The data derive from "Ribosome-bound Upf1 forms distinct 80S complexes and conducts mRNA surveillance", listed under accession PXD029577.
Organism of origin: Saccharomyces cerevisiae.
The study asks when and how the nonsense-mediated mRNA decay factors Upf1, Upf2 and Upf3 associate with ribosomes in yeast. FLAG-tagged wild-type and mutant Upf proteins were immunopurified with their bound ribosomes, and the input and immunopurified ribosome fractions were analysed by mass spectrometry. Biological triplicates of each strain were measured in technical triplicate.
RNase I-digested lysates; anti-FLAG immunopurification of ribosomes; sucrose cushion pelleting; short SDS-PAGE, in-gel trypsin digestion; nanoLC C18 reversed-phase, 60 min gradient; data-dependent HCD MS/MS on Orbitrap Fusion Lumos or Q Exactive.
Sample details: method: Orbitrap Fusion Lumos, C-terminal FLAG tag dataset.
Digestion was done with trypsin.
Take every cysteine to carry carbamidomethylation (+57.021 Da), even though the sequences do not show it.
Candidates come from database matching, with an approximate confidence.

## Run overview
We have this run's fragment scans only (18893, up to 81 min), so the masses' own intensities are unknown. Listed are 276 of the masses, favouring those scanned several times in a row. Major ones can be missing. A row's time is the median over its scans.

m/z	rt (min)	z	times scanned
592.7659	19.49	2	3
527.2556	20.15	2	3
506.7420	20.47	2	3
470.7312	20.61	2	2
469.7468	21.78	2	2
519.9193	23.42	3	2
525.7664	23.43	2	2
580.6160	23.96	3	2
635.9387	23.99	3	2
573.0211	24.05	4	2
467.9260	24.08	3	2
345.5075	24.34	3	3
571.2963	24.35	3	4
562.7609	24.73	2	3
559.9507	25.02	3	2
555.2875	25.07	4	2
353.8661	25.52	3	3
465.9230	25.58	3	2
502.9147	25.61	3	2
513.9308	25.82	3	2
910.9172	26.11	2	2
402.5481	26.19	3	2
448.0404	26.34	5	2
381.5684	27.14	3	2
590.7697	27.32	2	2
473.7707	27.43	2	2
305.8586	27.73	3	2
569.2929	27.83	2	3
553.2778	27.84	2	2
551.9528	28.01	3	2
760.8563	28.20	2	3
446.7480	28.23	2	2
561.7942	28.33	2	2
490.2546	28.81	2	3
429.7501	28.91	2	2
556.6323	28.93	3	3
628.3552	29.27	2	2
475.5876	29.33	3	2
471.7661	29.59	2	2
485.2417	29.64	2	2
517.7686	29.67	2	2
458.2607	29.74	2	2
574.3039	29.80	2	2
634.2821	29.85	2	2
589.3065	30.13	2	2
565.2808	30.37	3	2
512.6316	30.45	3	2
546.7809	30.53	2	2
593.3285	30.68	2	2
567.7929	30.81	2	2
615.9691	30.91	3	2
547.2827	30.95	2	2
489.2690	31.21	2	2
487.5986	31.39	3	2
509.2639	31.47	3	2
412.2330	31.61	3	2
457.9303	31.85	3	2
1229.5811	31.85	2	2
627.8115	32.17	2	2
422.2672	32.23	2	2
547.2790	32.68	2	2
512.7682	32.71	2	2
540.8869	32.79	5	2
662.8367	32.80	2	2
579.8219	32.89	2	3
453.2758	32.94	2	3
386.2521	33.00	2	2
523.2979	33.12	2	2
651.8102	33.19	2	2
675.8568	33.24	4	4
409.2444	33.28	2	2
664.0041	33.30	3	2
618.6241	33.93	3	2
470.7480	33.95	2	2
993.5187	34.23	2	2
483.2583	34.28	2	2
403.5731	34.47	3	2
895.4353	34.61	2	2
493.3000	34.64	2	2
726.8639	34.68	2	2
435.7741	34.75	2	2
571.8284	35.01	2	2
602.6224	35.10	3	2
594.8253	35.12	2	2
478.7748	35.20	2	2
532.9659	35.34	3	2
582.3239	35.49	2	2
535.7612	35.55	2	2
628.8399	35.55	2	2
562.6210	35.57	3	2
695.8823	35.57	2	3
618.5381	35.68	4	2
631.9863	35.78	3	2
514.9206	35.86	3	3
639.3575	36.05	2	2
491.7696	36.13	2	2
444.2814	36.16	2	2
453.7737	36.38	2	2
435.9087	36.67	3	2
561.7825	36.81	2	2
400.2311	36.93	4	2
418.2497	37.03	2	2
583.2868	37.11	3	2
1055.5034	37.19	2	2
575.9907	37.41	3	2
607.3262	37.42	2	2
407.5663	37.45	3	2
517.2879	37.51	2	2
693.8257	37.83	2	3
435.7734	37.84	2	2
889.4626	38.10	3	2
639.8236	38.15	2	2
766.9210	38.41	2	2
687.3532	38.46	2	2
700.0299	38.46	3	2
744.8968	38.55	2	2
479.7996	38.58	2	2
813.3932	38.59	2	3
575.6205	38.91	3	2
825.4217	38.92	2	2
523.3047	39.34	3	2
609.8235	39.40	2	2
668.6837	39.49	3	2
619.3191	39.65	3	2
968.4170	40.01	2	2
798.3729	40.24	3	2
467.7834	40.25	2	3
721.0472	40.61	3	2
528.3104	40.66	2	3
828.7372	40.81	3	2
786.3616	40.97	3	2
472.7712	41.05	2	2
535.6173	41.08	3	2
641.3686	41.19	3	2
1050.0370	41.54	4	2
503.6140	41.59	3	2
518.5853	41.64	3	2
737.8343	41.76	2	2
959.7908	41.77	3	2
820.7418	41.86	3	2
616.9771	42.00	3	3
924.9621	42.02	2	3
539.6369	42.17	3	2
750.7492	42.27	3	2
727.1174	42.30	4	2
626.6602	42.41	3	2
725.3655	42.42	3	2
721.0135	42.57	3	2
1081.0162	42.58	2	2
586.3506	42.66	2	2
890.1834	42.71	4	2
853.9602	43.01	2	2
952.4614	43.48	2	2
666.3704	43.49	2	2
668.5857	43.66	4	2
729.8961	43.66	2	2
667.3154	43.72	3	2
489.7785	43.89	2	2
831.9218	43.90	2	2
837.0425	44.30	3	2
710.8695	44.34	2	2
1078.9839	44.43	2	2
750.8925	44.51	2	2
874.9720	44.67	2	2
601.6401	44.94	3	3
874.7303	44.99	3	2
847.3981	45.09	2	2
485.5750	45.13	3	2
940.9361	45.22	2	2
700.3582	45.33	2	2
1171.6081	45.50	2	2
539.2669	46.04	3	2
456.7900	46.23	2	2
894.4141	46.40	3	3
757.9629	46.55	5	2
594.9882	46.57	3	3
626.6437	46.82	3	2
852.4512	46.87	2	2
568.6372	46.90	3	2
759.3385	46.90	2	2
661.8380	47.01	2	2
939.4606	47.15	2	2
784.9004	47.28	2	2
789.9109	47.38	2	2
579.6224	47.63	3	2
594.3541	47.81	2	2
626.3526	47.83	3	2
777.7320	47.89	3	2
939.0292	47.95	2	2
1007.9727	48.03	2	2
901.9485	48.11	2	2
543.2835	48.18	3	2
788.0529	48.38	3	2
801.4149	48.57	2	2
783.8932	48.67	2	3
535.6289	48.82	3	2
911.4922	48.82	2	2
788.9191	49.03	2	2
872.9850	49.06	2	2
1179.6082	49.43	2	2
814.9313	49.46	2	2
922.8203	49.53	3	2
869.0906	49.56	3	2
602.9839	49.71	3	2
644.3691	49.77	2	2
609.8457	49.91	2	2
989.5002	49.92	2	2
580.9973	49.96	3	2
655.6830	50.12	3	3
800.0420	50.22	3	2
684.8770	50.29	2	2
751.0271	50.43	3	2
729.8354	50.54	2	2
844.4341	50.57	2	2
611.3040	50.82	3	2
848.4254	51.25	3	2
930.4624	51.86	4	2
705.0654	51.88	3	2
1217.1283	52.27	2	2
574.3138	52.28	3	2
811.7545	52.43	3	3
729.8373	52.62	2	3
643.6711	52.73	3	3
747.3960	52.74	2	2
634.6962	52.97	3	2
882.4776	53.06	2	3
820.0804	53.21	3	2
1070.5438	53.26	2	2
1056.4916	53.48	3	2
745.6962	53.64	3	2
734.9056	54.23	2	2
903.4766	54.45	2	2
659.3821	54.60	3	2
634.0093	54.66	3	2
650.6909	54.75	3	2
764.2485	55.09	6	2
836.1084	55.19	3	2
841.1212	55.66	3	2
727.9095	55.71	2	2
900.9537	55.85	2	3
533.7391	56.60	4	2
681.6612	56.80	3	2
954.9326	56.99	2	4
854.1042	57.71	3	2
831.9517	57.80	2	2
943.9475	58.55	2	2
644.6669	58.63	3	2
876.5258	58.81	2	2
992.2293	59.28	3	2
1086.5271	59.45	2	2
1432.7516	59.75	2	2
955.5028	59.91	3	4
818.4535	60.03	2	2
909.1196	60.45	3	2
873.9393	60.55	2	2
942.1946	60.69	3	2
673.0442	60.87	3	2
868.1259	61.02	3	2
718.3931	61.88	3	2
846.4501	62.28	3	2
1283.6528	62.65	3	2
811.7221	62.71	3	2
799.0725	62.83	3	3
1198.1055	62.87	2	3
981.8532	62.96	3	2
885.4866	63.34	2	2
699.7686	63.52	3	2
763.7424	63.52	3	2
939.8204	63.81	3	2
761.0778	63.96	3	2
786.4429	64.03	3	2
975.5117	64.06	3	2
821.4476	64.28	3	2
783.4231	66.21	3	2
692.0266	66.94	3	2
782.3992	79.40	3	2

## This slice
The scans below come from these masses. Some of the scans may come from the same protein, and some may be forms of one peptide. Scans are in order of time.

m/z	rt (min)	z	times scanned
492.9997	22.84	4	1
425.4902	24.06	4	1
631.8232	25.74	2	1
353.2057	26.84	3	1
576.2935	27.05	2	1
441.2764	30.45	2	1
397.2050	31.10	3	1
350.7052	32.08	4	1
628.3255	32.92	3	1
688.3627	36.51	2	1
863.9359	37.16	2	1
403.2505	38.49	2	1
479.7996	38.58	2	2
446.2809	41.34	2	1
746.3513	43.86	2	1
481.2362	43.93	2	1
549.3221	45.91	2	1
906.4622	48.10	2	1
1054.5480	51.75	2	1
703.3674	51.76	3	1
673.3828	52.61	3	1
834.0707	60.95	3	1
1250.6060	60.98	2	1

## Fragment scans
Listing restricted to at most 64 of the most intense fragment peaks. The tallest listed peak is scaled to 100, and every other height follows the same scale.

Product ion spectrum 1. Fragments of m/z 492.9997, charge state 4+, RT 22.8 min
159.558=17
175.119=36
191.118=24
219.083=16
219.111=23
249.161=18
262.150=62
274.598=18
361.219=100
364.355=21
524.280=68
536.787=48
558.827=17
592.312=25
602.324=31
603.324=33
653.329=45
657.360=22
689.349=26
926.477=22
First choice: FADKIDKGNQAQEYVSR (probable, 90%)
From: Nucleoporin NUP157 (NUP157, P40064)
Labelled peaks:
159.558=17 "none"
175.119=36 "y1+"
191.118=24 "a2+"
219.083=16 "none"
219.111=23 "b2+"
249.161=18 "none"
262.150=62 "y2+"
274.598=18 "none"
361.219=100 "y3+"
364.355=21 "none"
524.280=68 "y4+"
536.787=48 "none"
558.827=17 "none"
592.312=25 "none"
602.324=31 "none"
603.324=33 "none"
653.329=45 "y5+"
657.360=22 "none"
689.349=26 "none"
926.477=22 "none"

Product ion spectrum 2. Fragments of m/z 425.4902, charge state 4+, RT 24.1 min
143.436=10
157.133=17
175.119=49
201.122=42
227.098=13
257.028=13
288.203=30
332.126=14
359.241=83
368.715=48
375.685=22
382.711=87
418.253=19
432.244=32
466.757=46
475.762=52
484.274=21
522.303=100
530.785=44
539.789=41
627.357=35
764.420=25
First choice: VRVTGGGHVSQVYAIR (confident, 99%)
From: Small ribosomal subunit protein uS9A (RPS16A, P0CX51)
Labelled peaks:
143.436=10 "none"
157.133=17 "none"
175.119=49 "y1+"
201.122=42 "int. VT"
227.098=13 "none"
257.028=13 "none"
288.203=30 "y2+"
332.126=14 "none"
359.241=83 "y3+"
368.715=48 "none"
375.685=22 "none"
382.711=87 "b8++"
418.253=19 "none"
432.244=32 "b9++"
466.757=46 "b10-H2O++"
475.762=52 "b10++"
484.274=21 "none"
522.303=100 "y4+"
530.785=44 "b11-H2O++"
539.789=41 "b11++"
627.357=35 "b7+"
764.420=25 "b8+"

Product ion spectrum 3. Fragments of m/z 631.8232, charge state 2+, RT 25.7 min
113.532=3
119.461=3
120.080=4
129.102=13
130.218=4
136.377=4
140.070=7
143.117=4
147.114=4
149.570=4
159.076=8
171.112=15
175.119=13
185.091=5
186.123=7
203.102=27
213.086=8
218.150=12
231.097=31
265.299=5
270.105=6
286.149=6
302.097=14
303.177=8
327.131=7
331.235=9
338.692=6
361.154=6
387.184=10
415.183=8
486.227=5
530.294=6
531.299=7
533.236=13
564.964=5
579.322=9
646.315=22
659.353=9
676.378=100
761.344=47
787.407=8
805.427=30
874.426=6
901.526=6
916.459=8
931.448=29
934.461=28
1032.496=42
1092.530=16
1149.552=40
First choice: LGGTEEPYIQR (confident, 99%)
From: Transposon Ty2-GR1 Gag-Pol polyprotein (TY2B-GR1, Q12337) (or a close relative)
Labelled peaks:
113.532=3 "none"
119.461=3 "none"
120.080=4 "none"
129.102=13 "none"
130.218=4 "none"
136.377=4 "none"
140.070=7 "none"
143.117=4 "a2+"
147.114=4 "none"
149.570=4 "none"
159.076=8 "int. GT"
171.112=15 "b2+"
175.119=13 "y1+"
185.091=5 "none"
186.123=7 "none"
203.102=27 "int. TE-CO"
213.086=8 "int. TE-H2O"
218.150=12 "none"
231.097=31 "int. TE"
265.299=5 "none"
270.105=6 "none"
286.149=6 "y2-NH3+"
302.097=14 "none"
303.177=8 "y2+"
327.131=7 "none"
331.235=9 "none"
338.692=6 "y5++"
361.154=6 "none"
387.184=10 "none"
415.183=8 "none"
486.227=5 "none"
530.294=6 "none"
531.299=7 "none"
533.236=13 "none"
564.964=5 "none"
579.322=9 "y4+"
646.315=22 "none"
659.353=9 "y5-NH3+"
676.378=100 "y5+"
761.344=47 "none"
787.407=8 "y6-H2O+"
805.427=30 "y6+"
874.426=6 "none"
901.526=6 "none"
916.459=8 "y7-H2O+"
931.448=29 "none"
934.461=28 "y7+"
1032.496=42 "none"
1092.530=16 "y9+"
1149.552=40 "y10+"

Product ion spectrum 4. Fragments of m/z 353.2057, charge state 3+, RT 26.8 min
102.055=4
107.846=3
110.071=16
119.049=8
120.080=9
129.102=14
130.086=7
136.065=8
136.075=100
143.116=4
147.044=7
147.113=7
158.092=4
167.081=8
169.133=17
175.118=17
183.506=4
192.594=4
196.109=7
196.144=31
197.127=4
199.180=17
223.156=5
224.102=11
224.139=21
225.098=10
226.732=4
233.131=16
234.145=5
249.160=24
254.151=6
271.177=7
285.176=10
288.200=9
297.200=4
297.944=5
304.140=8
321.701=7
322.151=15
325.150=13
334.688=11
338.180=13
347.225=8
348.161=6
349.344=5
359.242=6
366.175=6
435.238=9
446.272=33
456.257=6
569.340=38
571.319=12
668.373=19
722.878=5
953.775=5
First choice: YLIPSHISK (confident, 99%)
From: Transposon Ty2-GR1 Gag-Pol polyprotein (TY2B-GR1, Q12337) (or a close relative)
Labelled peaks:
102.055=4 "none"
107.846=3 "none"
110.071=16 "imm(H)"
119.049=8 "none"
120.080=9 "none"
129.102=14 "y1-H2O+"
130.086=7 "y1-NH3+"
136.065=8 "none"
136.075=100 "imm(Y)"
143.116=4 "none"
147.044=7 "none"
147.113=7 "y1+"
158.092=4 "none"
167.081=8 "none"
169.133=17 "none"
175.118=17 "none"
183.506=4 "none"
192.594=4 "none"
196.109=7 "none"
196.144=31 "none"
197.127=4 "none"
199.180=17 "none"
223.156=5 "none"
224.102=11 "none"
224.139=21 "none"
225.098=10 "none"
226.732=4 "none"
233.131=16 "none"
234.145=5 "y2+"
249.160=24 "a2+"
254.151=6 "none"
271.177=7 "none"
285.176=10 "none"
288.200=9 "none"
297.200=4 "none"
297.944=5 "none"
304.140=8 "int. PSH-H2O"
321.701=7 "none"
322.151=15 "int. PSH"
325.150=13 "none"
334.688=11 "y6++"
338.180=13 "int. SHI"
347.225=8 "y3+"
348.161=6 "none"
349.344=5 "none"
359.242=6 "none"
366.175=6 "none"
435.238=9 "int. IPSH"
446.272=33 "none"
456.257=6 "b8++"
569.340=38 "none"
571.319=12 "y5+"
668.373=19 "y6+"
722.878=5 "none"
953.775=5 "none"

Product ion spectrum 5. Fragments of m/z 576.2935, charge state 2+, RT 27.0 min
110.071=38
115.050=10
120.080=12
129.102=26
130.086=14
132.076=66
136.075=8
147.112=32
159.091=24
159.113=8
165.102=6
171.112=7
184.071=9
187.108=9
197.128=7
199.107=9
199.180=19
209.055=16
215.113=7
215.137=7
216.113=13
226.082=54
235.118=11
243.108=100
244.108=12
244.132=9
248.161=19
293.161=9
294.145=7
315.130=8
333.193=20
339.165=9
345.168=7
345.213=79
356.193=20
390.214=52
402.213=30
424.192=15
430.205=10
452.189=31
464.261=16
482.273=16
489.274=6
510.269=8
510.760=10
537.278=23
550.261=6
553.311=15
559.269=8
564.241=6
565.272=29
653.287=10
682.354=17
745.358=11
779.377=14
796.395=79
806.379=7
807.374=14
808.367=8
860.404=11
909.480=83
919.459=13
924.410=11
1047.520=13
First choice: NQHSEIPQAK (probable, 90%)
From: Transposon Ty2-GR1 Gag-Pol polyprotein (TY2B-GR1, Q12337) (or a close relative)
Labelled peaks:
110.071=38 "imm(H)"
115.050=10 "none"
120.080=12 "none"
129.102=26 "y1-H2O+"
130.086=14 "y1-NH3+"
132.076=66 "none"
136.075=8 "none"
147.112=32 "y1+"
159.091=24 "none"
159.113=8 "none"
165.102=6 "none"
171.112=7 "none"
184.071=9 "none"
187.108=9 "none"
197.128=7 "none"
199.107=9 "none"
199.180=19 "none"
209.055=16 "none"
215.113=7 "a2+"
215.137=7 "none"
216.113=13 "none"
226.082=54 "b2-NH3+"
235.118=11 "none"
243.108=100 "b2+"
244.108=12 "none"
244.132=9 "none"
248.161=19 "none"
293.161=9 "none"
294.145=7 "none"
315.130=8 "none"
333.193=20 "none"
339.165=9 "none"
345.168=7 "none"
345.213=79 "none"
356.193=20 "none"
390.214=52 "none"
402.213=30 "none"
424.192=15 "none"
430.205=10 "none"
452.189=31 "none"
464.261=16 "none"
482.273=16 "none"
489.274=6 "none"
510.269=8 "y9-H2O++"
510.760=10 "y9-NH3++"
537.278=23 "none"
550.261=6 "none"
553.311=15 "none"
559.269=8 "none"
564.241=6 "none"
565.272=29 "none"
653.287=10 "none"
682.354=17 "none"
745.358=11 "none"
779.377=14 "none"
796.395=79 "none"
806.379=7 "b7+"
807.374=14 "none"
808.367=8 "none"
860.404=11 "none"
909.480=83 "y8+"
919.459=13 "none"
924.410=11 "none"
1047.520=13 "none"

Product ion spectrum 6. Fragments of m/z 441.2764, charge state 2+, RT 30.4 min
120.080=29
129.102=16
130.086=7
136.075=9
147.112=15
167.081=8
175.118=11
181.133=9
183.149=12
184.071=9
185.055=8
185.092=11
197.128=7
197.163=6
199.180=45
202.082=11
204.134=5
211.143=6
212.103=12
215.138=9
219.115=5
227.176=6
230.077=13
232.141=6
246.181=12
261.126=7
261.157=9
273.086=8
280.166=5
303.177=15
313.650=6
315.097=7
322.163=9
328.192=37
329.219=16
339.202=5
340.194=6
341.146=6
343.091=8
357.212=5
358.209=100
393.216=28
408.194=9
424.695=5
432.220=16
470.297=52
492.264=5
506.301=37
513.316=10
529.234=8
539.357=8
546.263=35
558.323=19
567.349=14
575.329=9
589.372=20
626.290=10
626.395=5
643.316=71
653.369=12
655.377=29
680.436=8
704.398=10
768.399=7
First choice: LIPSIPGGK (confident, 99%)
From: Nucleoporin NUP157 (NUP157, P40064)
Labelled peaks:
120.080=29 "none"
129.102=16 "y1-H2O+"
130.086=7 "y1-NH3+"
136.075=9 "none"
147.112=15 "y1+"
167.081=8 "none"
175.118=11 "none"
181.133=9 "none"
183.149=12 "none"
184.071=9 "none"
185.055=8 "none"
185.092=11 "none"
197.128=7 "none"
197.163=6 "none"
199.180=45 "a2+"
202.082=11 "none"
204.134=5 "y2+"
211.143=6 "none"
212.103=12 "int. PGG"
215.138=9 "none"
219.115=5 "none"
227.176=6 "b2+"
230.077=13 "none"
232.141=6 "none"
246.181=12 "none"
261.126=7 "none"
261.157=9 "y3+"
273.086=8 "none"
280.166=5 "none"
303.177=15 "none"
313.650=6 "none"
315.097=7 "none"
322.163=9 "none"
328.192=37 "y7++"
329.219=16 "none"
339.202=5 "none"
340.194=6 "none"
341.146=6 "none"
343.091=8 "none"
357.212=5 "none"
358.209=100 "y4+"
393.216=28 "none"
408.194=9 "none"
424.695=5 "none"
432.220=16 "none"
470.297=52 "none"
492.264=5 "none"
506.301=37 "none"
513.316=10 "none"
529.234=8 "none"
539.357=8 "none"
546.263=35 "none"
558.323=19 "y6+"
567.349=14 "none"
575.329=9 "none"
589.372=20 "none"
626.290=10 "none"
626.395=5 "none"
643.316=71 "none"
653.369=12 "none"
655.377=29 "y7+"
680.436=8 "none"
704.398=10 "none"
768.399=7 "none"
Further peaks fit a co-eluting peptide: KVEIPLPNEAGR/3 at m/z 441.58, with y1+ 175.118 | y2+ 232.141 | y3+ 303.177 | b3+ 357.212 | y4+ 432.220 | b4+ 470.297 | y5+ 546.263 | b5+ 567.349 | y6+ 643.316 | b6+ 680.436

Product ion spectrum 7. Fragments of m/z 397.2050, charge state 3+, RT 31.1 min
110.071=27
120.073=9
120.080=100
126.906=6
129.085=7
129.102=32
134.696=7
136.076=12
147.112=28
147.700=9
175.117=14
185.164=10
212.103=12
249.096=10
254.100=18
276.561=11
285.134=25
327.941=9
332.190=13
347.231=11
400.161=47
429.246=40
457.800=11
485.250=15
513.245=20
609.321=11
First choice: FHDLFTPNAK (confident, 99%)
From: Nucleoporin NUP157 (NUP157, P40064)
Labelled peaks:
110.071=27 "imm(H)"
120.073=9 "none"
120.080=100 "imm(F)"
126.906=6 "none"
129.085=7 "none"
129.102=32 "y1-H2O+"
134.696=7 "none"
136.076=12 "none"
147.112=28 "y1+"
147.700=9 "none"
175.117=14 "none"
185.164=10 "none"
212.103=12 "int. PN"
249.096=10 "none"
254.100=18 "none"
276.561=11 "none"
285.134=25 "b2+"
327.941=9 "none"
332.190=13 "y3+"
347.231=11 "none"
400.161=47 "b3+"
429.246=40 "y4+"
457.800=11 "none"
485.250=15 "a4+"
513.245=20 "b4+"
609.321=11 "none"

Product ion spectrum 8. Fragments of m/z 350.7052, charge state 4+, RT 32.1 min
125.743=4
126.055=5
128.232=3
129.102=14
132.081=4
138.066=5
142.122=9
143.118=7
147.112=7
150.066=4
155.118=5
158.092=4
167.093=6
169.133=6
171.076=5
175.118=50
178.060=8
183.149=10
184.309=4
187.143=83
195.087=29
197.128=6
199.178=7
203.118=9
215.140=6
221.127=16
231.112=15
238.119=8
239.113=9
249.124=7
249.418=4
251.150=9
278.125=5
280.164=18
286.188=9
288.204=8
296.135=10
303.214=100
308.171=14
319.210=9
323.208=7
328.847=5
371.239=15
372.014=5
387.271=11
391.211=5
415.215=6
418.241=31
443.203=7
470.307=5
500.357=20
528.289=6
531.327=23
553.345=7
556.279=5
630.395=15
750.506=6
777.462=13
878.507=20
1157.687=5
First choice: TILGHTFVLDKR (confident, 99%)
From: Sorting assembly machinery 50 kDa subunit (SAM50, P53969)
Labelled peaks:
125.743=4 "none"
126.055=5 "none"
128.232=3 "none"
129.102=14 "none"
132.081=4 "none"
138.066=5 "none"
142.122=9 "none"
143.118=7 "none"
147.112=7 "none"
150.066=4 "none"
155.118=5 "none"
158.092=4 "y1-NH3+"
167.093=6 "int. GH-CO"
169.133=6 "none"
171.076=5 "none"
175.118=50 "y1+"
178.060=8 "none"
183.149=10 "none"
184.309=4 "none"
187.143=83 "a2+"
195.087=29 "int. GH"
197.128=6 "b2-H2O+"
199.178=7 "none"
203.118=9 "none"
215.140=6 "b2+"
221.127=16 "int. TF-CO"
231.112=15 "int. TF-H2O"
238.119=8 "none"
239.113=9 "int. HT"
249.124=7 "int. TF"
249.418=4 "none"
251.150=9 "none"
278.125=5 "int. GHT-H2O"
280.164=18 "none"
286.188=9 "y2-NH3+"
288.204=8 "none"
296.135=10 "int. GHT"
303.214=100 "y2+"
308.171=14 "int. LGH"
319.210=9 "none"
323.208=7 "none"
328.847=5 "none"
371.239=15 "none"
372.014=5 "none"
387.271=11 "none"
391.211=5 "none"
415.215=6 "none"
418.241=31 "y3+"
443.203=7 "int. GHTF"
470.307=5 "none"
500.357=20 "none"
528.289=6 "y9-NH3++"
531.327=23 "y4+"
553.345=7 "none"
556.279=5 "none"
630.395=15 "y5+"
750.506=6 "none"
777.462=13 "y6+"
878.507=20 "y7+"
1157.687=5 "none"

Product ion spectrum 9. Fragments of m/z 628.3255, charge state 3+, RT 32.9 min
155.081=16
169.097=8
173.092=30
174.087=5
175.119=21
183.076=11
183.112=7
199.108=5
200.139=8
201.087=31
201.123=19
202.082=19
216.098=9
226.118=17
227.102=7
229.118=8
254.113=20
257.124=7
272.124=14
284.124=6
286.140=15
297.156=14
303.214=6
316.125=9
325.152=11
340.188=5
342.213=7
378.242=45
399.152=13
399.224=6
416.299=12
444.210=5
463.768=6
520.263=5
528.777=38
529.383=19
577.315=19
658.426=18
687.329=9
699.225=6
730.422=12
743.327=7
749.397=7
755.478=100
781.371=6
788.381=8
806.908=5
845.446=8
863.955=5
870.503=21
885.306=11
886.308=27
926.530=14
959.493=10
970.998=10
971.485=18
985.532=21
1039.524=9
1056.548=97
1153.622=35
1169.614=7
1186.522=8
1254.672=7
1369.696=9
First choice: NSNLGDIIPNDQGEIKR (confident, 99%)
From: Transposon Ty2-GR1 Gag-Pol polyprotein (TY2B-GR1, Q12337) (or a close relative)
Labelled peaks:
155.081=16 "none"
169.097=8 "none"
173.092=30 "none"
174.087=5 "a2+"
175.119=21 "y1+"
183.076=11 "none"
183.112=7 "none"
199.108=5 "none"
200.139=8 "y3-NH3++"
201.087=31 "none"
201.123=19 "none"
202.082=19 "b2+"
216.098=9 "none"
226.118=17 "none"
227.102=7 "none"
229.118=8 "none"
254.113=20 "none"
257.124=7 "none"
272.124=14 "none"
284.124=6 "none"
286.140=15 "int. LGD"
297.156=14 "none"
303.214=6 "y2+"
316.125=9 "b3+"
325.152=11 "none"
340.188=5 "none"
342.213=7 "none"
378.242=45 "none"
399.152=13 "none"
399.224=6 "int. LGDI"
416.299=12 "y3+"
444.210=5 "none"
463.768=6 "none"
520.263=5 "y9-NH3++"
528.777=38 "y9++"
529.383=19 "none"
577.315=19 "none"
658.426=18 "none"
687.329=9 "none"
699.225=6 "none"
730.422=12 "y6+"
743.327=7 "none"
749.397=7 "none"
755.478=100 "none"
781.371=6 "none"
788.381=8 "none"
806.908=5 "none"
845.446=8 "y7+"
863.955=5 "none"
870.503=21 "none"
885.306=11 "none"
886.308=27 "none"
926.530=14 "none"
959.493=10 "y8+"
970.998=10 "none"
971.485=18 "none"
985.532=21 "none"
1039.524=9 "y9-NH3+"
1056.548=97 "y9+"
1153.622=35 "none"
1169.614=7 "y10+"
1186.522=8 "none"
1254.672=7 "none"
1369.696=9 "none"

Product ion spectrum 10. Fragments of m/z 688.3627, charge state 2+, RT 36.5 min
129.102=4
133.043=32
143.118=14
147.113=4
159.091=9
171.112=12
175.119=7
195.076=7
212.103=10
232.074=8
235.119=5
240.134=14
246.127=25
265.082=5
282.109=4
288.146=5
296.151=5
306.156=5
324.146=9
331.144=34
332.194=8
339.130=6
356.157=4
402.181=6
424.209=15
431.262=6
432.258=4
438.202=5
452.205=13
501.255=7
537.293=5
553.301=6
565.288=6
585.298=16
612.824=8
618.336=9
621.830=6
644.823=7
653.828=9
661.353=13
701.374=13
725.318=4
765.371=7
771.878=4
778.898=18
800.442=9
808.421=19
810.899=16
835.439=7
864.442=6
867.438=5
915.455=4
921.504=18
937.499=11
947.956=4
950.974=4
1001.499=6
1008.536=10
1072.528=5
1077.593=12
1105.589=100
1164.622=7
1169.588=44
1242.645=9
First choice: NPSGVLFTEVNAK (confident, 99%)
From: Large ribosomal subunit protein mL57 (MRPL15, P36523)
Labelled peaks:
129.102=4 "y1-H2O+"
133.043=32 "none"
143.118=14 "none"
147.113=4 "y1+"
159.091=9 "none"
171.112=12 "none"
175.119=7 "none"
195.076=7 "b2-NH3+"
212.103=10 "b2+"
232.074=8 "none"
235.119=5 "none"
240.134=14 "none"
246.127=25 "none"
265.082=5 "none"
282.109=4 "b3-NH3+"
288.146=5 "none"
296.151=5 "none"
306.156=5 "none"
324.146=9 "none"
331.144=34 "none"
332.194=8 "y3+"
339.130=6 "b4-NH3+"
356.157=4 "b4+"
402.181=6 "none"
424.209=15 "none"
431.262=6 "y4+"
432.258=4 "none"
438.202=5 "b5-NH3+"
452.205=13 "none"
501.255=7 "none"
537.293=5 "none"
553.301=6 "none"
565.288=6 "none"
585.298=16 "none"
612.824=8 "none"
618.336=9 "none"
621.830=6 "none"
644.823=7 "none"
653.828=9 "none"
661.353=13 "y6+"
701.374=13 "none"
725.318=4 "none"
765.371=7 "none"
771.878=4 "none"
778.898=18 "none"
800.442=9 "none"
808.421=19 "y7+"
810.899=16 "none"
835.439=7 "none"
864.442=6 "none"
867.438=5 "none"
915.455=4 "none"
921.504=18 "y8+"
937.499=11 "none"
947.956=4 "none"
950.974=4 "none"
1001.499=6 "none"
1008.536=10 "none"
1072.528=5 "none"
1077.593=12 "y10+"
1105.589=100 "none"
1164.622=7 "y11+"
1169.588=44 "none"
1242.645=9 "none"

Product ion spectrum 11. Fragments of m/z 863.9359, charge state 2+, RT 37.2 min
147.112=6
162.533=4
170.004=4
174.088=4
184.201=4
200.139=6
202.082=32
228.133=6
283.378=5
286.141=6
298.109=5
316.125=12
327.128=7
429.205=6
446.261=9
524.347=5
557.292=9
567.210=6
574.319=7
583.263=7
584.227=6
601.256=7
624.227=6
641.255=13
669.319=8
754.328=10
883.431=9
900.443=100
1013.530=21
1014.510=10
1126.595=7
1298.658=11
Compared with scan 9, this peptide measures about 156.10 Da lighter. The peaks in common include that scan's b2+ and b3+. Shifted by that mass: scan 9's y2+ to 147.112 (y1+ here), y6+ to 574.319 (y5+ here), y9+ to 900.443 (y8+ here), y10+ to 1013.530 (y9+ here).
First choice: NSNLGDIIPNDQGEIK (confident, 99%)
From: Transposon Ty2-GR1 Gag-Pol polyprotein (TY2B-GR1, Q12337) (or a close relative)
Labelled peaks:
147.112=6 "y1+"
162.533=4 "none"
170.004=4 "none"
174.088=4 "a2+"
184.201=4 "none"
200.139=6 "int. NL-CO"
202.082=32 "b2+"
228.133=6 "int. NL"
283.378=5 "none"
286.141=6 "int. LGD"
298.109=5 "none"
316.125=12 "b3+"
327.128=7 "int. PND"
429.205=6 "b4+"
446.261=9 "y4+"
524.347=5 "none"
557.292=9 "y5-NH3+"
567.210=6 "none"
574.319=7 "y5+"
583.263=7 "none"
584.227=6 "b6-NH3+"
601.256=7 "b6+"
624.227=6 "none"
641.255=13 "int. PNDQGE"
669.319=8 "none"
754.328=10 "none"
883.431=9 "none"
900.443=100 "y8+"
1013.530=21 "y9+"
1014.510=10 "none"
1126.595=7 "none"
1298.658=11 "y12+"

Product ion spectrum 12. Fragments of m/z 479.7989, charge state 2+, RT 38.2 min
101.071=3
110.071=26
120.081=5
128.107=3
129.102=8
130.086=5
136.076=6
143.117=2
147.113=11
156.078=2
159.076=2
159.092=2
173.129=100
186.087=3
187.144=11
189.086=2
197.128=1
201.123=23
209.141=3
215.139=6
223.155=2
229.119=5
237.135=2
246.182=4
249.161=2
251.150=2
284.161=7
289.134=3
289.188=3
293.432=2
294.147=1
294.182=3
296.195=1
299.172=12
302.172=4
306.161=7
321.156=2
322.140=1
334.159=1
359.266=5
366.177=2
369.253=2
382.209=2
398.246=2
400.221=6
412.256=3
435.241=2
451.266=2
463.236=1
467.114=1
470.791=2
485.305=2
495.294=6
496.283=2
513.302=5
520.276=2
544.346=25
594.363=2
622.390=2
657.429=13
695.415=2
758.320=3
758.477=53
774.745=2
First choice: SITLGQLVK (confident, 99%)
From: Sorting assembly machinery 50 kDa subunit (SAM50, P53969)
Labelled peaks:
101.071=3 "imm(Q)"
110.071=26 "none"
120.081=5 "none"
128.107=3 "none"
129.102=8 "y1-H2O+"
130.086=5 "y1-NH3+"
136.076=6 "none"
143.117=2 "none"
147.113=11 "y1+"
156.078=2 "none"
159.076=2 "none"
159.092=2 "none"
173.129=100 "a2+"
186.087=3 "int. GQ"
187.144=11 "int. IT-CO"
189.086=2 "none"
197.128=1 "int. IT-H2O"
201.123=23 "b2+"
209.141=3 "none"
215.139=6 "int. IT"
223.155=2 "none"
229.119=5 "none"
237.135=2 "none"
246.182=4 "y2+"
249.161=2 "none"
251.150=2 "none"
284.161=7 "b3-H2O+"
289.134=3 "none"
289.188=3 "none"
293.432=2 "none"
294.147=1 "none"
294.182=3 "none"
296.195=1 "none"
299.172=12 "int. LGQ"
302.172=4 "b3+"
306.161=7 "none"
321.156=2 "none"
322.140=1 "none"
334.159=1 "none"
359.266=5 "y3+"
366.177=2 "none"
369.253=2 "none"
382.209=2 "none"
398.246=2 "none"
400.221=6 "int. TLGQ"
412.256=3 "int. LGQL"
435.241=2 "none"
451.266=2 "none"
463.236=1 "none"
467.114=1 "none"
470.791=2 "precursor-H2O++"
485.305=2 "none"
495.294=6 "none"
496.283=2 "none"
513.302=5 "none"
520.276=2 "none"
544.346=25 "y5+"
594.363=2 "none"
622.390=2 "none"
657.429=13 "y6+"
695.415=2 "b7-H2O+"
758.320=3 "none"
758.477=53 "y7+"
774.745=2 "none"

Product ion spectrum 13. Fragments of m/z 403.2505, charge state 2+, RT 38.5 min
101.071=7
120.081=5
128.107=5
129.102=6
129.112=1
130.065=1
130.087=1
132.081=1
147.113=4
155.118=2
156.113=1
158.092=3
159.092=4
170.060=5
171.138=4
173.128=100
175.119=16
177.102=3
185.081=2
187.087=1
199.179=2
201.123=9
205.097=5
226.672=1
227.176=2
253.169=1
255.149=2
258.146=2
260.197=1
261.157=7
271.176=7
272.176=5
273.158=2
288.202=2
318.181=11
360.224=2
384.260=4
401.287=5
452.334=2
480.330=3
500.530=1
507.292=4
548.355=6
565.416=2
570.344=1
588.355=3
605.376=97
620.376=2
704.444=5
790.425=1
First choice: TVGFLLR (confident, 99%)
From: Nucleoporin NUP157 (NUP157, P40064)
Labelled peaks:
101.071=7 "none"
120.081=5 "imm(F)"
128.107=5 "none"
129.102=6 "none"
129.112=1 "imm(R)"
130.065=1 "none"
130.087=1 "none"
132.081=1 "none"
147.113=4 "none"
155.118=2 "none"
156.113=1 "none"
158.092=3 "y1-NH3+"
159.092=4 "none"
170.060=5 "none"
171.138=4 "none"
173.128=100 "a2+"
175.119=16 "y1+"
177.102=3 "int. GF-CO"
185.081=2 "none"
187.087=1 "none"
199.179=2 "int. LL-CO"
201.123=9 "b2+"
205.097=5 "int. GF"
226.672=1 "none"
227.176=2 "int. LL"
253.169=1 "none"
255.149=2 "none"
258.146=2 "b3+"
260.197=1 "none"
261.157=7 "none"
271.176=7 "y2-NH3+"
272.176=5 "none"
273.158=2 "none"
288.202=2 "y2+"
318.181=11 "int. GFL"
360.224=2 "none"
384.260=4 "y3-NH3+"
401.287=5 "y3+"
452.334=2 "none"
480.330=3 "none"
500.530=1 "none"
507.292=4 "none"
548.355=6 "y4+"
565.416=2 "none"
570.344=1 "none"
588.355=3 "y5-NH3+"
605.376=97 "y5+"
620.376=2 "none"
704.444=5 "y6+"
790.425=1 "none"

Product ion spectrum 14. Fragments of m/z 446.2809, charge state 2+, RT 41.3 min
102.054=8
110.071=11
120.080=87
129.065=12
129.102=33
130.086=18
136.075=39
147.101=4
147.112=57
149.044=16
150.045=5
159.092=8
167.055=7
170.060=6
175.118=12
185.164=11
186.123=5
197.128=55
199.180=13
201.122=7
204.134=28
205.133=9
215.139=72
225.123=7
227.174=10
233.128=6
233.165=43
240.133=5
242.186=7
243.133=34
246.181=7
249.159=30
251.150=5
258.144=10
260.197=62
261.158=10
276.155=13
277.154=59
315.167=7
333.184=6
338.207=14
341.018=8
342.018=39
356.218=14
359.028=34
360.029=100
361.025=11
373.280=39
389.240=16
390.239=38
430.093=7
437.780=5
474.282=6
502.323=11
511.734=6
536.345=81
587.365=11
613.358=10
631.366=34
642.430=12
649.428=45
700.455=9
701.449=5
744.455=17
First choice: EIIYLLK (confident, 99%)
From: Factor arrest protein 8 (FAR8, Q05040)
Labelled peaks:
102.054=8 "a1+"
110.071=11 "none"
120.080=87 "none"
129.065=12 "none"
129.102=33 "y1-H2O+"
130.086=18 "y1-NH3+"
136.075=39 "imm(Y)"
147.101=4 "none"
147.112=57 "y1+"
149.044=16 "none"
150.045=5 "none"
159.092=8 "none"
167.055=7 "none"
170.060=6 "none"
175.118=12 "none"
185.164=11 "none"
186.123=5 "none"
197.128=55 "none"
199.180=13 "none"
201.122=7 "none"
204.134=28 "none"
205.133=9 "none"
215.139=72 "a2+"
225.123=7 "b2-H2O+"
227.174=10 "none"
233.128=6 "none"
233.165=43 "none"
240.133=5 "none"
242.186=7 "y2-H2O+"
243.133=34 "b2+"
246.181=7 "none"
249.159=30 "none"
251.150=5 "none"
258.144=10 "none"
260.197=62 "y2+"
261.158=10 "none"
276.155=13 "none"
277.154=59 "none"
315.167=7 "none"
333.184=6 "none"
338.207=14 "b3-H2O+"
341.018=8 "none"
342.018=39 "none"
356.218=14 "b3+"
359.028=34 "none"
360.029=100 "none"
361.025=11 "none"
373.280=39 "y3+"
389.240=16 "none"
390.239=38 "int. IIY"
430.093=7 "none"
437.780=5 "none"
474.282=6 "none"
502.323=11 "none"
511.734=6 "none"
536.345=81 "y4+"
587.365=11 "none"
613.358=10 "none"
631.366=34 "none"
642.430=12 "none"
649.428=45 "y5+"
700.455=9 "none"
701.449=5 "none"
744.455=17 "none"

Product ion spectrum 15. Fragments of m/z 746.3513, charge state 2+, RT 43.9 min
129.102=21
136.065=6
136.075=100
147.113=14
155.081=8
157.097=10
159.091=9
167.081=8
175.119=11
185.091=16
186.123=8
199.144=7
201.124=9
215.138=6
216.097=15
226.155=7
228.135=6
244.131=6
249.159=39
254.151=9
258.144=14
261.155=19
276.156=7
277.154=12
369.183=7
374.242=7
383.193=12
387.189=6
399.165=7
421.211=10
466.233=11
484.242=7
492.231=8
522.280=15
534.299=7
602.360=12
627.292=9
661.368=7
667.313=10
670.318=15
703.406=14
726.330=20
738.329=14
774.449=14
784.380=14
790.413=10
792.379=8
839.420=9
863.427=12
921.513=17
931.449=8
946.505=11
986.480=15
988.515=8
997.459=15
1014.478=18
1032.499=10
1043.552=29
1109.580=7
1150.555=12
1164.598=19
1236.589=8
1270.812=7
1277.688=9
First choice: SAPSYFISFTDEK (confident, 99%)
From: Transposon Ty2-GR1 Gag-Pol polyprotein (TY2B-GR1, Q12337) (or a close relative)
Labelled peaks:
129.102=21 "y1-H2O+"
136.065=6 "none"
136.075=100 "imm(Y)"
147.113=14 "y1+"
155.081=8 "none"
157.097=10 "none"
159.091=9 "none"
167.081=8 "none"
175.119=11 "none"
185.091=16 "none"
186.123=8 "none"
199.144=7 "none"
201.124=9 "none"
215.138=6 "none"
216.097=15 "none"
226.155=7 "none"
228.135=6 "a3+"
244.131=6 "none"
249.159=39 "none"
254.151=9 "none"
258.144=14 "y2-H2O+"
261.155=19 "none"
276.156=7 "y2+"
277.154=12 "none"
369.183=7 "none"
374.242=7 "none"
383.193=12 "none"
387.189=6 "none"
399.165=7 "none"
421.211=10 "none"
466.233=11 "none"
484.242=7 "none"
492.231=8 "y4+"
522.280=15 "none"
534.299=7 "none"
602.360=12 "none"
627.292=9 "none"
661.368=7 "none"
667.313=10 "y11++"
670.318=15 "none"
703.406=14 "none"
726.330=20 "y6+"
738.329=14 "none"
774.449=14 "none"
784.380=14 "none"
790.413=10 "none"
792.379=8 "none"
839.420=9 "y7+"
863.427=12 "none"
921.513=17 "none"
931.449=8 "none"
946.505=11 "none"
986.480=15 "y8+"
988.515=8 "none"
997.459=15 "none"
1014.478=18 "none"
1032.499=10 "none"
1043.552=29 "none"
1109.580=7 "none"
1150.555=12 "none"
1164.598=19 "none"
1236.589=8 "y10+"
1270.812=7 "none"
1277.688=9 "none"
Further peaks fit a co-eluting peptide: TNLDQFATGLVGTR/2 at m/z 746.89, with y1+ 175.119 | b2+ 216.097 | y6+ 602.360 | y7+ 703.406 | y8+ 774.449 | y9+ 921.513 | y11+ 1164.598 | y12+ 1277.688

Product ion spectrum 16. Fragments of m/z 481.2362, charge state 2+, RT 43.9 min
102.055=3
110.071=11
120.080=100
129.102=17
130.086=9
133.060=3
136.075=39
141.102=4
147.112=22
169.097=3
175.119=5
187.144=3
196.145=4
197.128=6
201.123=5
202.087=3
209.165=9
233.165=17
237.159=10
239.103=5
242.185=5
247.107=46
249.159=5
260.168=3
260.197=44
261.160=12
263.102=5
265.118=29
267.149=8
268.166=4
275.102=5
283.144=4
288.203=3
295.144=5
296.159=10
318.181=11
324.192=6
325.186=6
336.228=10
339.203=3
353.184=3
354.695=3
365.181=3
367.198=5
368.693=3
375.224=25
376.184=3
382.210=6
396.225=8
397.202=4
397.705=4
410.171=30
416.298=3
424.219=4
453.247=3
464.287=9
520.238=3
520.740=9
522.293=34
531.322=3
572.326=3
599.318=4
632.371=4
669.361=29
First choice: EYFFDLK (confident, 99%)
From: Nucleoporin NUP157 (NUP157, P40064)
Labelled peaks:
102.055=3 "a1+"
110.071=11 "none"
120.080=100 "imm(F)"
129.102=17 "y1-H2O+"
130.086=9 "y1-NH3+"
133.060=3 "none"
136.075=39 "imm(Y)"
141.102=4 "none"
147.112=22 "y1+"
169.097=3 "none"
175.119=5 "none"
187.144=3 "none"
196.145=4 "none"
197.128=6 "none"
201.123=5 "none"
202.087=3 "none"
209.165=9 "none"
233.165=17 "none"
237.159=10 "none"
239.103=5 "none"
242.185=5 "y2-H2O+"
247.107=46 "none"
249.159=5 "none"
260.168=3 "none"
260.197=44 "y2+"
261.160=12 "none"
263.102=5 "int. FD"
265.118=29 "a2+"
267.149=8 "int. FF-CO"
268.166=4 "none"
275.102=5 "b2-H2O+"
283.144=4 "none"
288.203=3 "none"
295.144=5 "int. FF"
296.159=10 "none"
318.181=11 "none"
324.192=6 "none"
325.186=6 "none"
336.228=10 "none"
339.203=3 "none"
353.184=3 "none"
354.695=3 "none"
365.181=3 "none"
367.198=5 "none"
368.693=3 "none"
375.224=25 "y3+"
376.184=3 "int. FDL"
382.210=6 "none"
396.225=8 "none"
397.202=4 "none"
397.705=4 "none"
410.171=30 "int. FFD"
416.298=3 "none"
424.219=4 "none"
453.247=3 "none"
464.287=9 "none"
520.238=3 "none"
520.740=9 "none"
522.293=34 "y4+"
531.322=3 "none"
572.326=3 "none"
599.318=4 "none"
632.371=4 "none"
669.361=29 "y5+"

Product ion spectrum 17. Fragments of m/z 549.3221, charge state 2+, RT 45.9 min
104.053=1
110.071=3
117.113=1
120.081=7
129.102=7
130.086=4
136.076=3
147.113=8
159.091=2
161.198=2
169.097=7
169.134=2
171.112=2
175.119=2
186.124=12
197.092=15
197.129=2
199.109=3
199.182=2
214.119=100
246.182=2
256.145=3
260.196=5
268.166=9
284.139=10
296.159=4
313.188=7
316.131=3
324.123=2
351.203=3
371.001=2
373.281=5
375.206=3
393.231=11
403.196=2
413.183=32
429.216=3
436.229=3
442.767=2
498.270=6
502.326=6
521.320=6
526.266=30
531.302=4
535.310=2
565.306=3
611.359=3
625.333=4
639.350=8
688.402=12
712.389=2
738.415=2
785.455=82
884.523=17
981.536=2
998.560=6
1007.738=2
First choice: VNVPWEIIK (confident, 99%)
From: Origin recognition complex subunit 5 (ORC5, P50874)
Labelled peaks:
104.053=1 "none"
110.071=3 "none"
117.113=1 "none"
120.081=7 "none"
129.102=7 "y1-H2O+"
130.086=4 "y1-NH3+"
136.076=3 "none"
147.113=8 "y1+"
159.091=2 "imm(W)"
161.198=2 "none"
169.097=7 "none"
169.134=2 "int. VP-CO"
171.112=2 "none"
175.119=2 "none"
186.124=12 "a2+"
197.092=15 "b2-NH3+"
197.129=2 "int. VP"
199.109=3 "none"
199.182=2 "none"
214.119=100 "b2+"
246.182=2 "none"
256.145=3 "int. PW-CO"
260.196=5 "y2+"
268.166=9 "none"
284.139=10 "int. PW"
296.159=4 "b3-NH3+"
313.188=7 "b3+"
316.131=3 "int. WE"
324.123=2 "none"
351.203=3 "none"
371.001=2 "none"
373.281=5 "y3+"
375.206=3 "none"
393.231=11 "y6++"
403.196=2 "none"
413.183=32 "int. PWE"
429.216=3 "int. WEI"
436.229=3 "none"
442.767=2 "y7++"
498.270=6 "none"
502.326=6 "y4+"
521.320=6 "none"
526.266=30 "int. PWEI"
531.302=4 "none"
535.310=2 "none"
565.306=3 "none"
611.359=3 "none"
625.333=4 "none"
639.350=8 "int. PWEII"
688.402=12 "y5+"
712.389=2 "none"
738.415=2 "none"
785.455=82 "y6+"
884.523=17 "y7+"
981.536=2 "y8-NH3+"
998.560=6 "y8+"
1007.738=2 "none"

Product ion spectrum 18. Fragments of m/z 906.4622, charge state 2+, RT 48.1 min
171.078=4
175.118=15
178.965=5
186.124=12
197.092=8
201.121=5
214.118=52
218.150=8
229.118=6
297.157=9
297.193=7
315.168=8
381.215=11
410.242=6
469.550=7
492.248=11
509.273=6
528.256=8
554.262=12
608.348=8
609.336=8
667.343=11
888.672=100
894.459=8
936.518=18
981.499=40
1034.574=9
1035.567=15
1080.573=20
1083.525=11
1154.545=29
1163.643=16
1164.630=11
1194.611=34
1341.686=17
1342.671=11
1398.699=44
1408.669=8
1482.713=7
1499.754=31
First choice: VNVTGFNVSNIISYER (probable, 90%)
From: Nucleoporin NUP157 (NUP157, P40064)
Labelled peaks:
171.078=4 "none"
175.118=15 "y1+"
178.965=5 "none"
186.124=12 "a2+"
197.092=8 "b2-NH3+"
201.121=5 "int. VT"
214.118=52 "b2+"
218.150=8 "none"
229.118=6 "none"
297.157=9 "int. NVT-H2O"
297.193=7 "none"
315.168=8 "int. NVT"
381.215=11 "none"
410.242=6 "none"
469.550=7 "none"
492.248=11 "none"
509.273=6 "none"
528.256=8 "none"
554.262=12 "y4+"
608.348=8 "none"
609.336=8 "none"
667.343=11 "y5+"
888.672=100 "none"
894.459=8 "y7+"
936.518=18 "none"
981.499=40 "y8+"
1034.574=9 "none"
1035.567=15 "none"
1080.573=20 "y9+"
1083.525=11 "none"
1154.545=29 "none"
1163.643=16 "none"
1164.630=11 "none"
1194.611=34 "y10+"
1341.686=17 "y11+"
1342.671=11 "none"
1398.699=44 "y12+"
1408.669=8 "none"
1482.713=7 "y13-NH3+"
1499.754=31 "y13+"

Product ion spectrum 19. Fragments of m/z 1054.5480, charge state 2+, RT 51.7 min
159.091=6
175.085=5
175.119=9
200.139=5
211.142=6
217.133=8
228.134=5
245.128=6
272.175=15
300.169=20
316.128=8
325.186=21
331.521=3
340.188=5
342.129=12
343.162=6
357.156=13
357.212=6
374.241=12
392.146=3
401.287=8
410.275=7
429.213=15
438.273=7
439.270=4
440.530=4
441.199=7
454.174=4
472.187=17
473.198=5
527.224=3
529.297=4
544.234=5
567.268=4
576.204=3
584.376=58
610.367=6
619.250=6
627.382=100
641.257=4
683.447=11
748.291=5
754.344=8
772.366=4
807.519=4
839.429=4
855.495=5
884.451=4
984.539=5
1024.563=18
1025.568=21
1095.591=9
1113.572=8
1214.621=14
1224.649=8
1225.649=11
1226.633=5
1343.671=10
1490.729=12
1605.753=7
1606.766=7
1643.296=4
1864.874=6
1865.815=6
First choice: IWELDNIEAPEDVPINIK (probable, 90%)
From: Factor arrest protein 8 (FAR8, Q05040)
Labelled peaks:
159.091=6 "imm(W)"
175.085=5 "none"
175.119=9 "none"
200.139=5 "none"
211.142=6 "none"
217.133=8 "none"
228.134=5 "none"
245.128=6 "none"
272.175=15 "a2+"
300.169=20 "b2+"
316.128=8 "none"
325.186=21 "int. PIN"
331.521=3 "none"
340.188=5 "none"
342.129=12 "int. PED"
343.162=6 "int. LDN"
357.156=13 "none"
357.212=6 "y3-NH3+"
374.241=12 "y3+"
392.146=3 "none"
401.287=8 "none"
410.275=7 "none"
429.213=15 "b3+"
438.273=7 "int. PINI"
439.270=4 "none"
440.530=4 "none"
441.199=7 "int. PEDV"
454.174=4 "none"
472.187=17 "none"
473.198=5 "none"
527.224=3 "none"
529.297=4 "none"
544.234=5 "none"
567.268=4 "none"
576.204=3 "none"
584.376=58 "y5+"
610.367=6 "none"
619.250=6 "none"
627.382=100 "none"
641.257=4 "none"
683.447=11 "y6+"
748.291=5 "none"
754.344=8 "b6-NH3+"
772.366=4 "none"
807.519=4 "none"
839.429=4 "none"
855.495=5 "none"
884.451=4 "b7+"
984.539=5 "none"
1024.563=18 "y9+"
1025.568=21 "y9+ 13C"
1095.591=9 "y10+"
1113.572=8 "none"
1214.621=14 "none"
1224.649=8 "y11+"
1225.649=11 "y11+ 13C"
1226.633=5 "none"
1343.671=10 "none"
1490.729=12 "none"
1605.753=7 "none"
1606.766=7 "none"
1643.296=4 "none"
1864.874=6 "none"
1865.815=6 "none"

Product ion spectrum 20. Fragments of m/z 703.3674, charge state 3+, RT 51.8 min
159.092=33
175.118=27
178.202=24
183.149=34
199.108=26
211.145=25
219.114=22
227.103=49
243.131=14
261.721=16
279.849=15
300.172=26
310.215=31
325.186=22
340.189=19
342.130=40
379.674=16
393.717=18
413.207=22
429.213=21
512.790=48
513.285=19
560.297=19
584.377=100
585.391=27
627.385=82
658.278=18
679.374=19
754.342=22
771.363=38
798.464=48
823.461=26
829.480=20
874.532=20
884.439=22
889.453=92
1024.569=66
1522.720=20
The same neutral mass as scan 19, in a different charge state and at about the same time. The peaks in common include scan 19's b2+, b3+, b7+, y5+ and y9+.
First choice: IWELDNIEAPEDVPINIK (probable, 90%)
From: Factor arrest protein 8 (FAR8, Q05040)
Labelled peaks:
159.092=33 "imm(W)"
175.118=27 "none"
178.202=24 "none"
183.149=34 "none"
199.108=26 "none"
211.145=25 "none"
219.114=22 "none"
227.103=49 "none"
243.131=14 "none"
261.721=16 "none"
279.849=15 "none"
300.172=26 "b2+"
310.215=31 "int. VPI"
325.186=22 "int. PIN"
340.189=19 "none"
342.130=40 "int. PED"
379.674=16 "none"
393.717=18 "none"
413.207=22 "none"
429.213=21 "b3+"
512.790=48 "y9++"
513.285=19 "none"
560.297=19 "none"
584.377=100 "y5+"
585.391=27 "none"
627.385=82 "none"
658.278=18 "none"
679.374=19 "none"
754.342=22 "b6-NH3+"
771.363=38 "b6+"
798.464=48 "y7+"
823.461=26 "none"
829.480=20 "none"
874.532=20 "none"
884.439=22 "b7+"
889.453=92 "none"
1024.569=66 "y9+"
1522.720=20 "none"

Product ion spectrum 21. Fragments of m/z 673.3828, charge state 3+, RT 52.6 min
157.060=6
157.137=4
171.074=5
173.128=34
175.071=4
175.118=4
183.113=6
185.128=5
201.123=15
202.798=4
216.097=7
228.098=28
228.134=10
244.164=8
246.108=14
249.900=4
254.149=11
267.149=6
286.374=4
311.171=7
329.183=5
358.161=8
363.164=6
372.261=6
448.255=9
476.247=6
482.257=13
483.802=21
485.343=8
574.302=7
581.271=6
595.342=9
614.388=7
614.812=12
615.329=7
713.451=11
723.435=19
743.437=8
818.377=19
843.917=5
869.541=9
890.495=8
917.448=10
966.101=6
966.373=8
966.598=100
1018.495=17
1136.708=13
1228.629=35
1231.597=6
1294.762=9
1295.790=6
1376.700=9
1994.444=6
First choice: SSALAFFSAGIPGVVEIKPK (confident, 99%)
From: Nucleoporin NUP157 (NUP157, P40064)
Labelled peaks:
157.060=6 "b2-H2O+"
157.137=4 "none"
171.074=5 "none"
173.128=34 "none"
175.071=4 "b2+"
175.118=4 "none"
183.113=6 "none"
185.128=5 "none"
201.123=15 "none"
202.798=4 "none"
216.097=7 "int. SAG"
228.098=28 "b3-H2O+"
228.134=10 "none"
244.164=8 "y2+"
246.108=14 "b3+"
249.900=4 "none"
254.149=11 "int. PGV"
267.149=6 "none"
286.374=4 "none"
311.171=7 "none"
329.183=5 "int. SAGI"
358.161=8 "none"
363.164=6 "int. FSAG"
372.261=6 "y3+"
448.255=9 "none"
476.247=6 "none"
482.257=13 "int. PGVVE"
483.802=21 "y9++"
485.343=8 "y4+"
574.302=7 "none"
581.271=6 "none"
595.342=9 "int. PGVVEI"
614.388=7 "y5+"
614.812=12 "none"
615.329=7 "none"
713.451=11 "y6+"
723.435=19 "none"
743.437=8 "none"
818.377=19 "none"
843.917=5 "none"
869.541=9 "y8+"
890.495=8 "none"
917.448=10 "none"
966.101=6 "none"
966.373=8 "none"
966.598=100 "y9+"
1018.495=17 "none"
1136.708=13 "y11+"
1228.629=35 "none"
1231.597=6 "none"
1294.762=9 "y13+"
1295.790=6 "none"
1376.700=9 "none"
1994.444=6 "none"

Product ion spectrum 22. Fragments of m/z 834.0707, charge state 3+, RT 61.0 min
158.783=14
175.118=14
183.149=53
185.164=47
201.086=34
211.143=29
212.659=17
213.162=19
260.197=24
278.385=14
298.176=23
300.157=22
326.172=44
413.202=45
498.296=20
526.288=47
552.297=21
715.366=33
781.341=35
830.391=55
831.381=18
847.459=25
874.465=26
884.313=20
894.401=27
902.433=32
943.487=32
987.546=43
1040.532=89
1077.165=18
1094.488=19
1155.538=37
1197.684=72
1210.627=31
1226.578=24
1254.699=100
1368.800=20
First choice: VLPLSDLFNDCADPLDYYEIK (probable, 90%)
From: Nucleoporin NUP157 (NUP157, P40064)
Labelled peaks:
158.783=14 "none"
175.118=14 "none"
183.149=53 "none"
185.164=47 "a2+"
201.086=34 "none"
211.143=29 "none"
212.659=17 "none"
213.162=19 "b2+"
260.197=24 "y2+"
278.385=14 "none"
298.176=23 "int. PLS"
300.157=22 "none"
326.172=44 "int. DPL"
413.202=45 "int. PLSD"
498.296=20 "none"
526.288=47 "int. PLSDL"
552.297=21 "y4+"
715.366=33 "y5+"
781.341=35 "int. PLDYYE"
830.391=55 "y6+"
831.381=18 "none"
847.459=25 "none"
874.465=26 "none"
884.313=20 "none"
894.401=27 "none"
902.433=32 "none"
943.487=32 "y7+"
987.546=43 "none"
1040.532=89 "y8+"
1077.165=18 "none"
1094.488=19 "none"
1155.538=37 "y9+"
1197.684=72 "none"
1210.627=31 "none"
1226.578=24 "y10+"
1254.699=100 "none"
1368.800=20 "none"
Further peaks fit a co-eluting peptide: EAVIGPIIEAADSIIR/2 at m/z 833.97, with y1+ 175.118 | b2+ 201.086 | b3+ 300.157 | y8+ 874.465 | y9+ 987.546 | y11+ 1197.684 | y12+ 1254.699

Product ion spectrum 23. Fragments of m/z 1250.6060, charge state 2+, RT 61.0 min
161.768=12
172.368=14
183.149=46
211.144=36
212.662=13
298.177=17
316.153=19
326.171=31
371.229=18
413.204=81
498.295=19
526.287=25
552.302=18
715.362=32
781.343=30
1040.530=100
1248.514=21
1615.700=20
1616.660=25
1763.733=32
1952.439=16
The same neutral mass as scan 22, at another charge and at about the same time. Shared peaks include scan 22's y4+, y5+ and y8+.
First choice: VLPLSDLFNDCADPLDYYEIK (possible, 60%); something else (possible, 40%)
From: Nucleoporin NUP157 (NUP157, P40064), if the peptide is right
Labelled peaks:
161.768=12 "none"
172.368=14 "none"
183.149=46 "none"
211.144=36 "none"
212.662=13 "none"
298.177=17 "int. PLS"
316.153=19 "int. LSD"
326.171=31 "int. DPL"
371.229=18 "y3-H2O+"
413.204=81 "int. PLSD"
498.295=19 "none"
526.287=25 "int. PLSDL"
552.302=18 "y4+"
715.362=32 "y5+"
781.343=30 "int. PLDYYE"
1040.530=100 "y8+"
1248.514=21 "none"
1615.700=20 "y13+"
1616.660=25 "none"
1763.733=32 "none"
1952.439=16 "none"

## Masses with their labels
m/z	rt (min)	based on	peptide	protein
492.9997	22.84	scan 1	FADKIDKGNQAQEYVSR	NUP157
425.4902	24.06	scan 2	VRVTGGGHVSQVYAIR	RPS16A
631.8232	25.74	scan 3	LGGTEEPYIQR	TY2B-GR1 (or a close relative)
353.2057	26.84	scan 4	YLIPSHISK	TY2B-GR1 (or a close relative)
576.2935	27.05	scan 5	NQHSEIPQAK	TY2B-GR1 (or a close relative)
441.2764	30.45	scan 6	LIPSIPGGK	NUP157
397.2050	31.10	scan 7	FHDLFTPNAK	NUP157
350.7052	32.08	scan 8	TILGHTFVLDKR	SAM50
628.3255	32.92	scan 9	NSNLGDIIPNDQGEIKR	TY2B-GR1 (or a close relative)
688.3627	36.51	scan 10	NPSGVLFTEVNAK	MRPL15
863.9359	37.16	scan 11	NSNLGDIIPNDQGEIK	TY2B-GR1 (or a close relative)
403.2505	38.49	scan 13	TVGFLLR	NUP157
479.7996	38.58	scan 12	SITLGQLVK	SAM50
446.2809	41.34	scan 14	EIIYLLK	FAR8
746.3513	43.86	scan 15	SAPSYFISFTDEK	TY2B-GR1 (or a close relative)
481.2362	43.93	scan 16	EYFFDLK	NUP157
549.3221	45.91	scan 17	VNVPWEIIK	ORC5
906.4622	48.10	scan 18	VNVTGFNVSNIISYER	NUP157
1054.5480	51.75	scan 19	IWELDNIEAPEDVPINIK	FAR8
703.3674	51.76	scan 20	IWELDNIEAPEDVPINIK	FAR8
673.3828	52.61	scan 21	SSALAFFSAGIPGVVEIKPK	NUP157
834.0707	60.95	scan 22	VLPLSDLFNDCADPLDYYEIK	NUP157
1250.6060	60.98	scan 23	VLPLSDLFNDCADPLDYYEIK (uncertain)	NUP157, if the peptide is right

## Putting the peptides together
- Scans 1, 6, 7, 13, 16, 18, 21 and 22: 8 peptides of Nucleoporin NUP157 (NUP157, P40064). These scans cover residues 253-268, 317-325, 659-678, 842-858, 963-986 and 1199-1219 of its 1391 residues. Scan 23 may belong here too.
- Scans 3, 4, 5, 9, 11 and 15: 6 peptides of Transposon Ty2-GR1 Gag-Pol polyprotein (TY2B-GR1, Q12337). These scans cover residues 149-158, 190-206, 566-574, 678-690 and 1056-1066 of its 1770 residues. Each could also come from a close relative.
- Scans 8 and 12: 2 peptides of Sorting assembly machinery 50 kDa subunit (SAM50, P53969). These scans cover residues 58-66 and 276-287 of its 484 residues.
- Scans 14, 19 and 20: 2 peptides of Factor arrest protein 8 (FAR8, Q05040). These scans cover residues 96-102 and 313-330 of its 523 residues.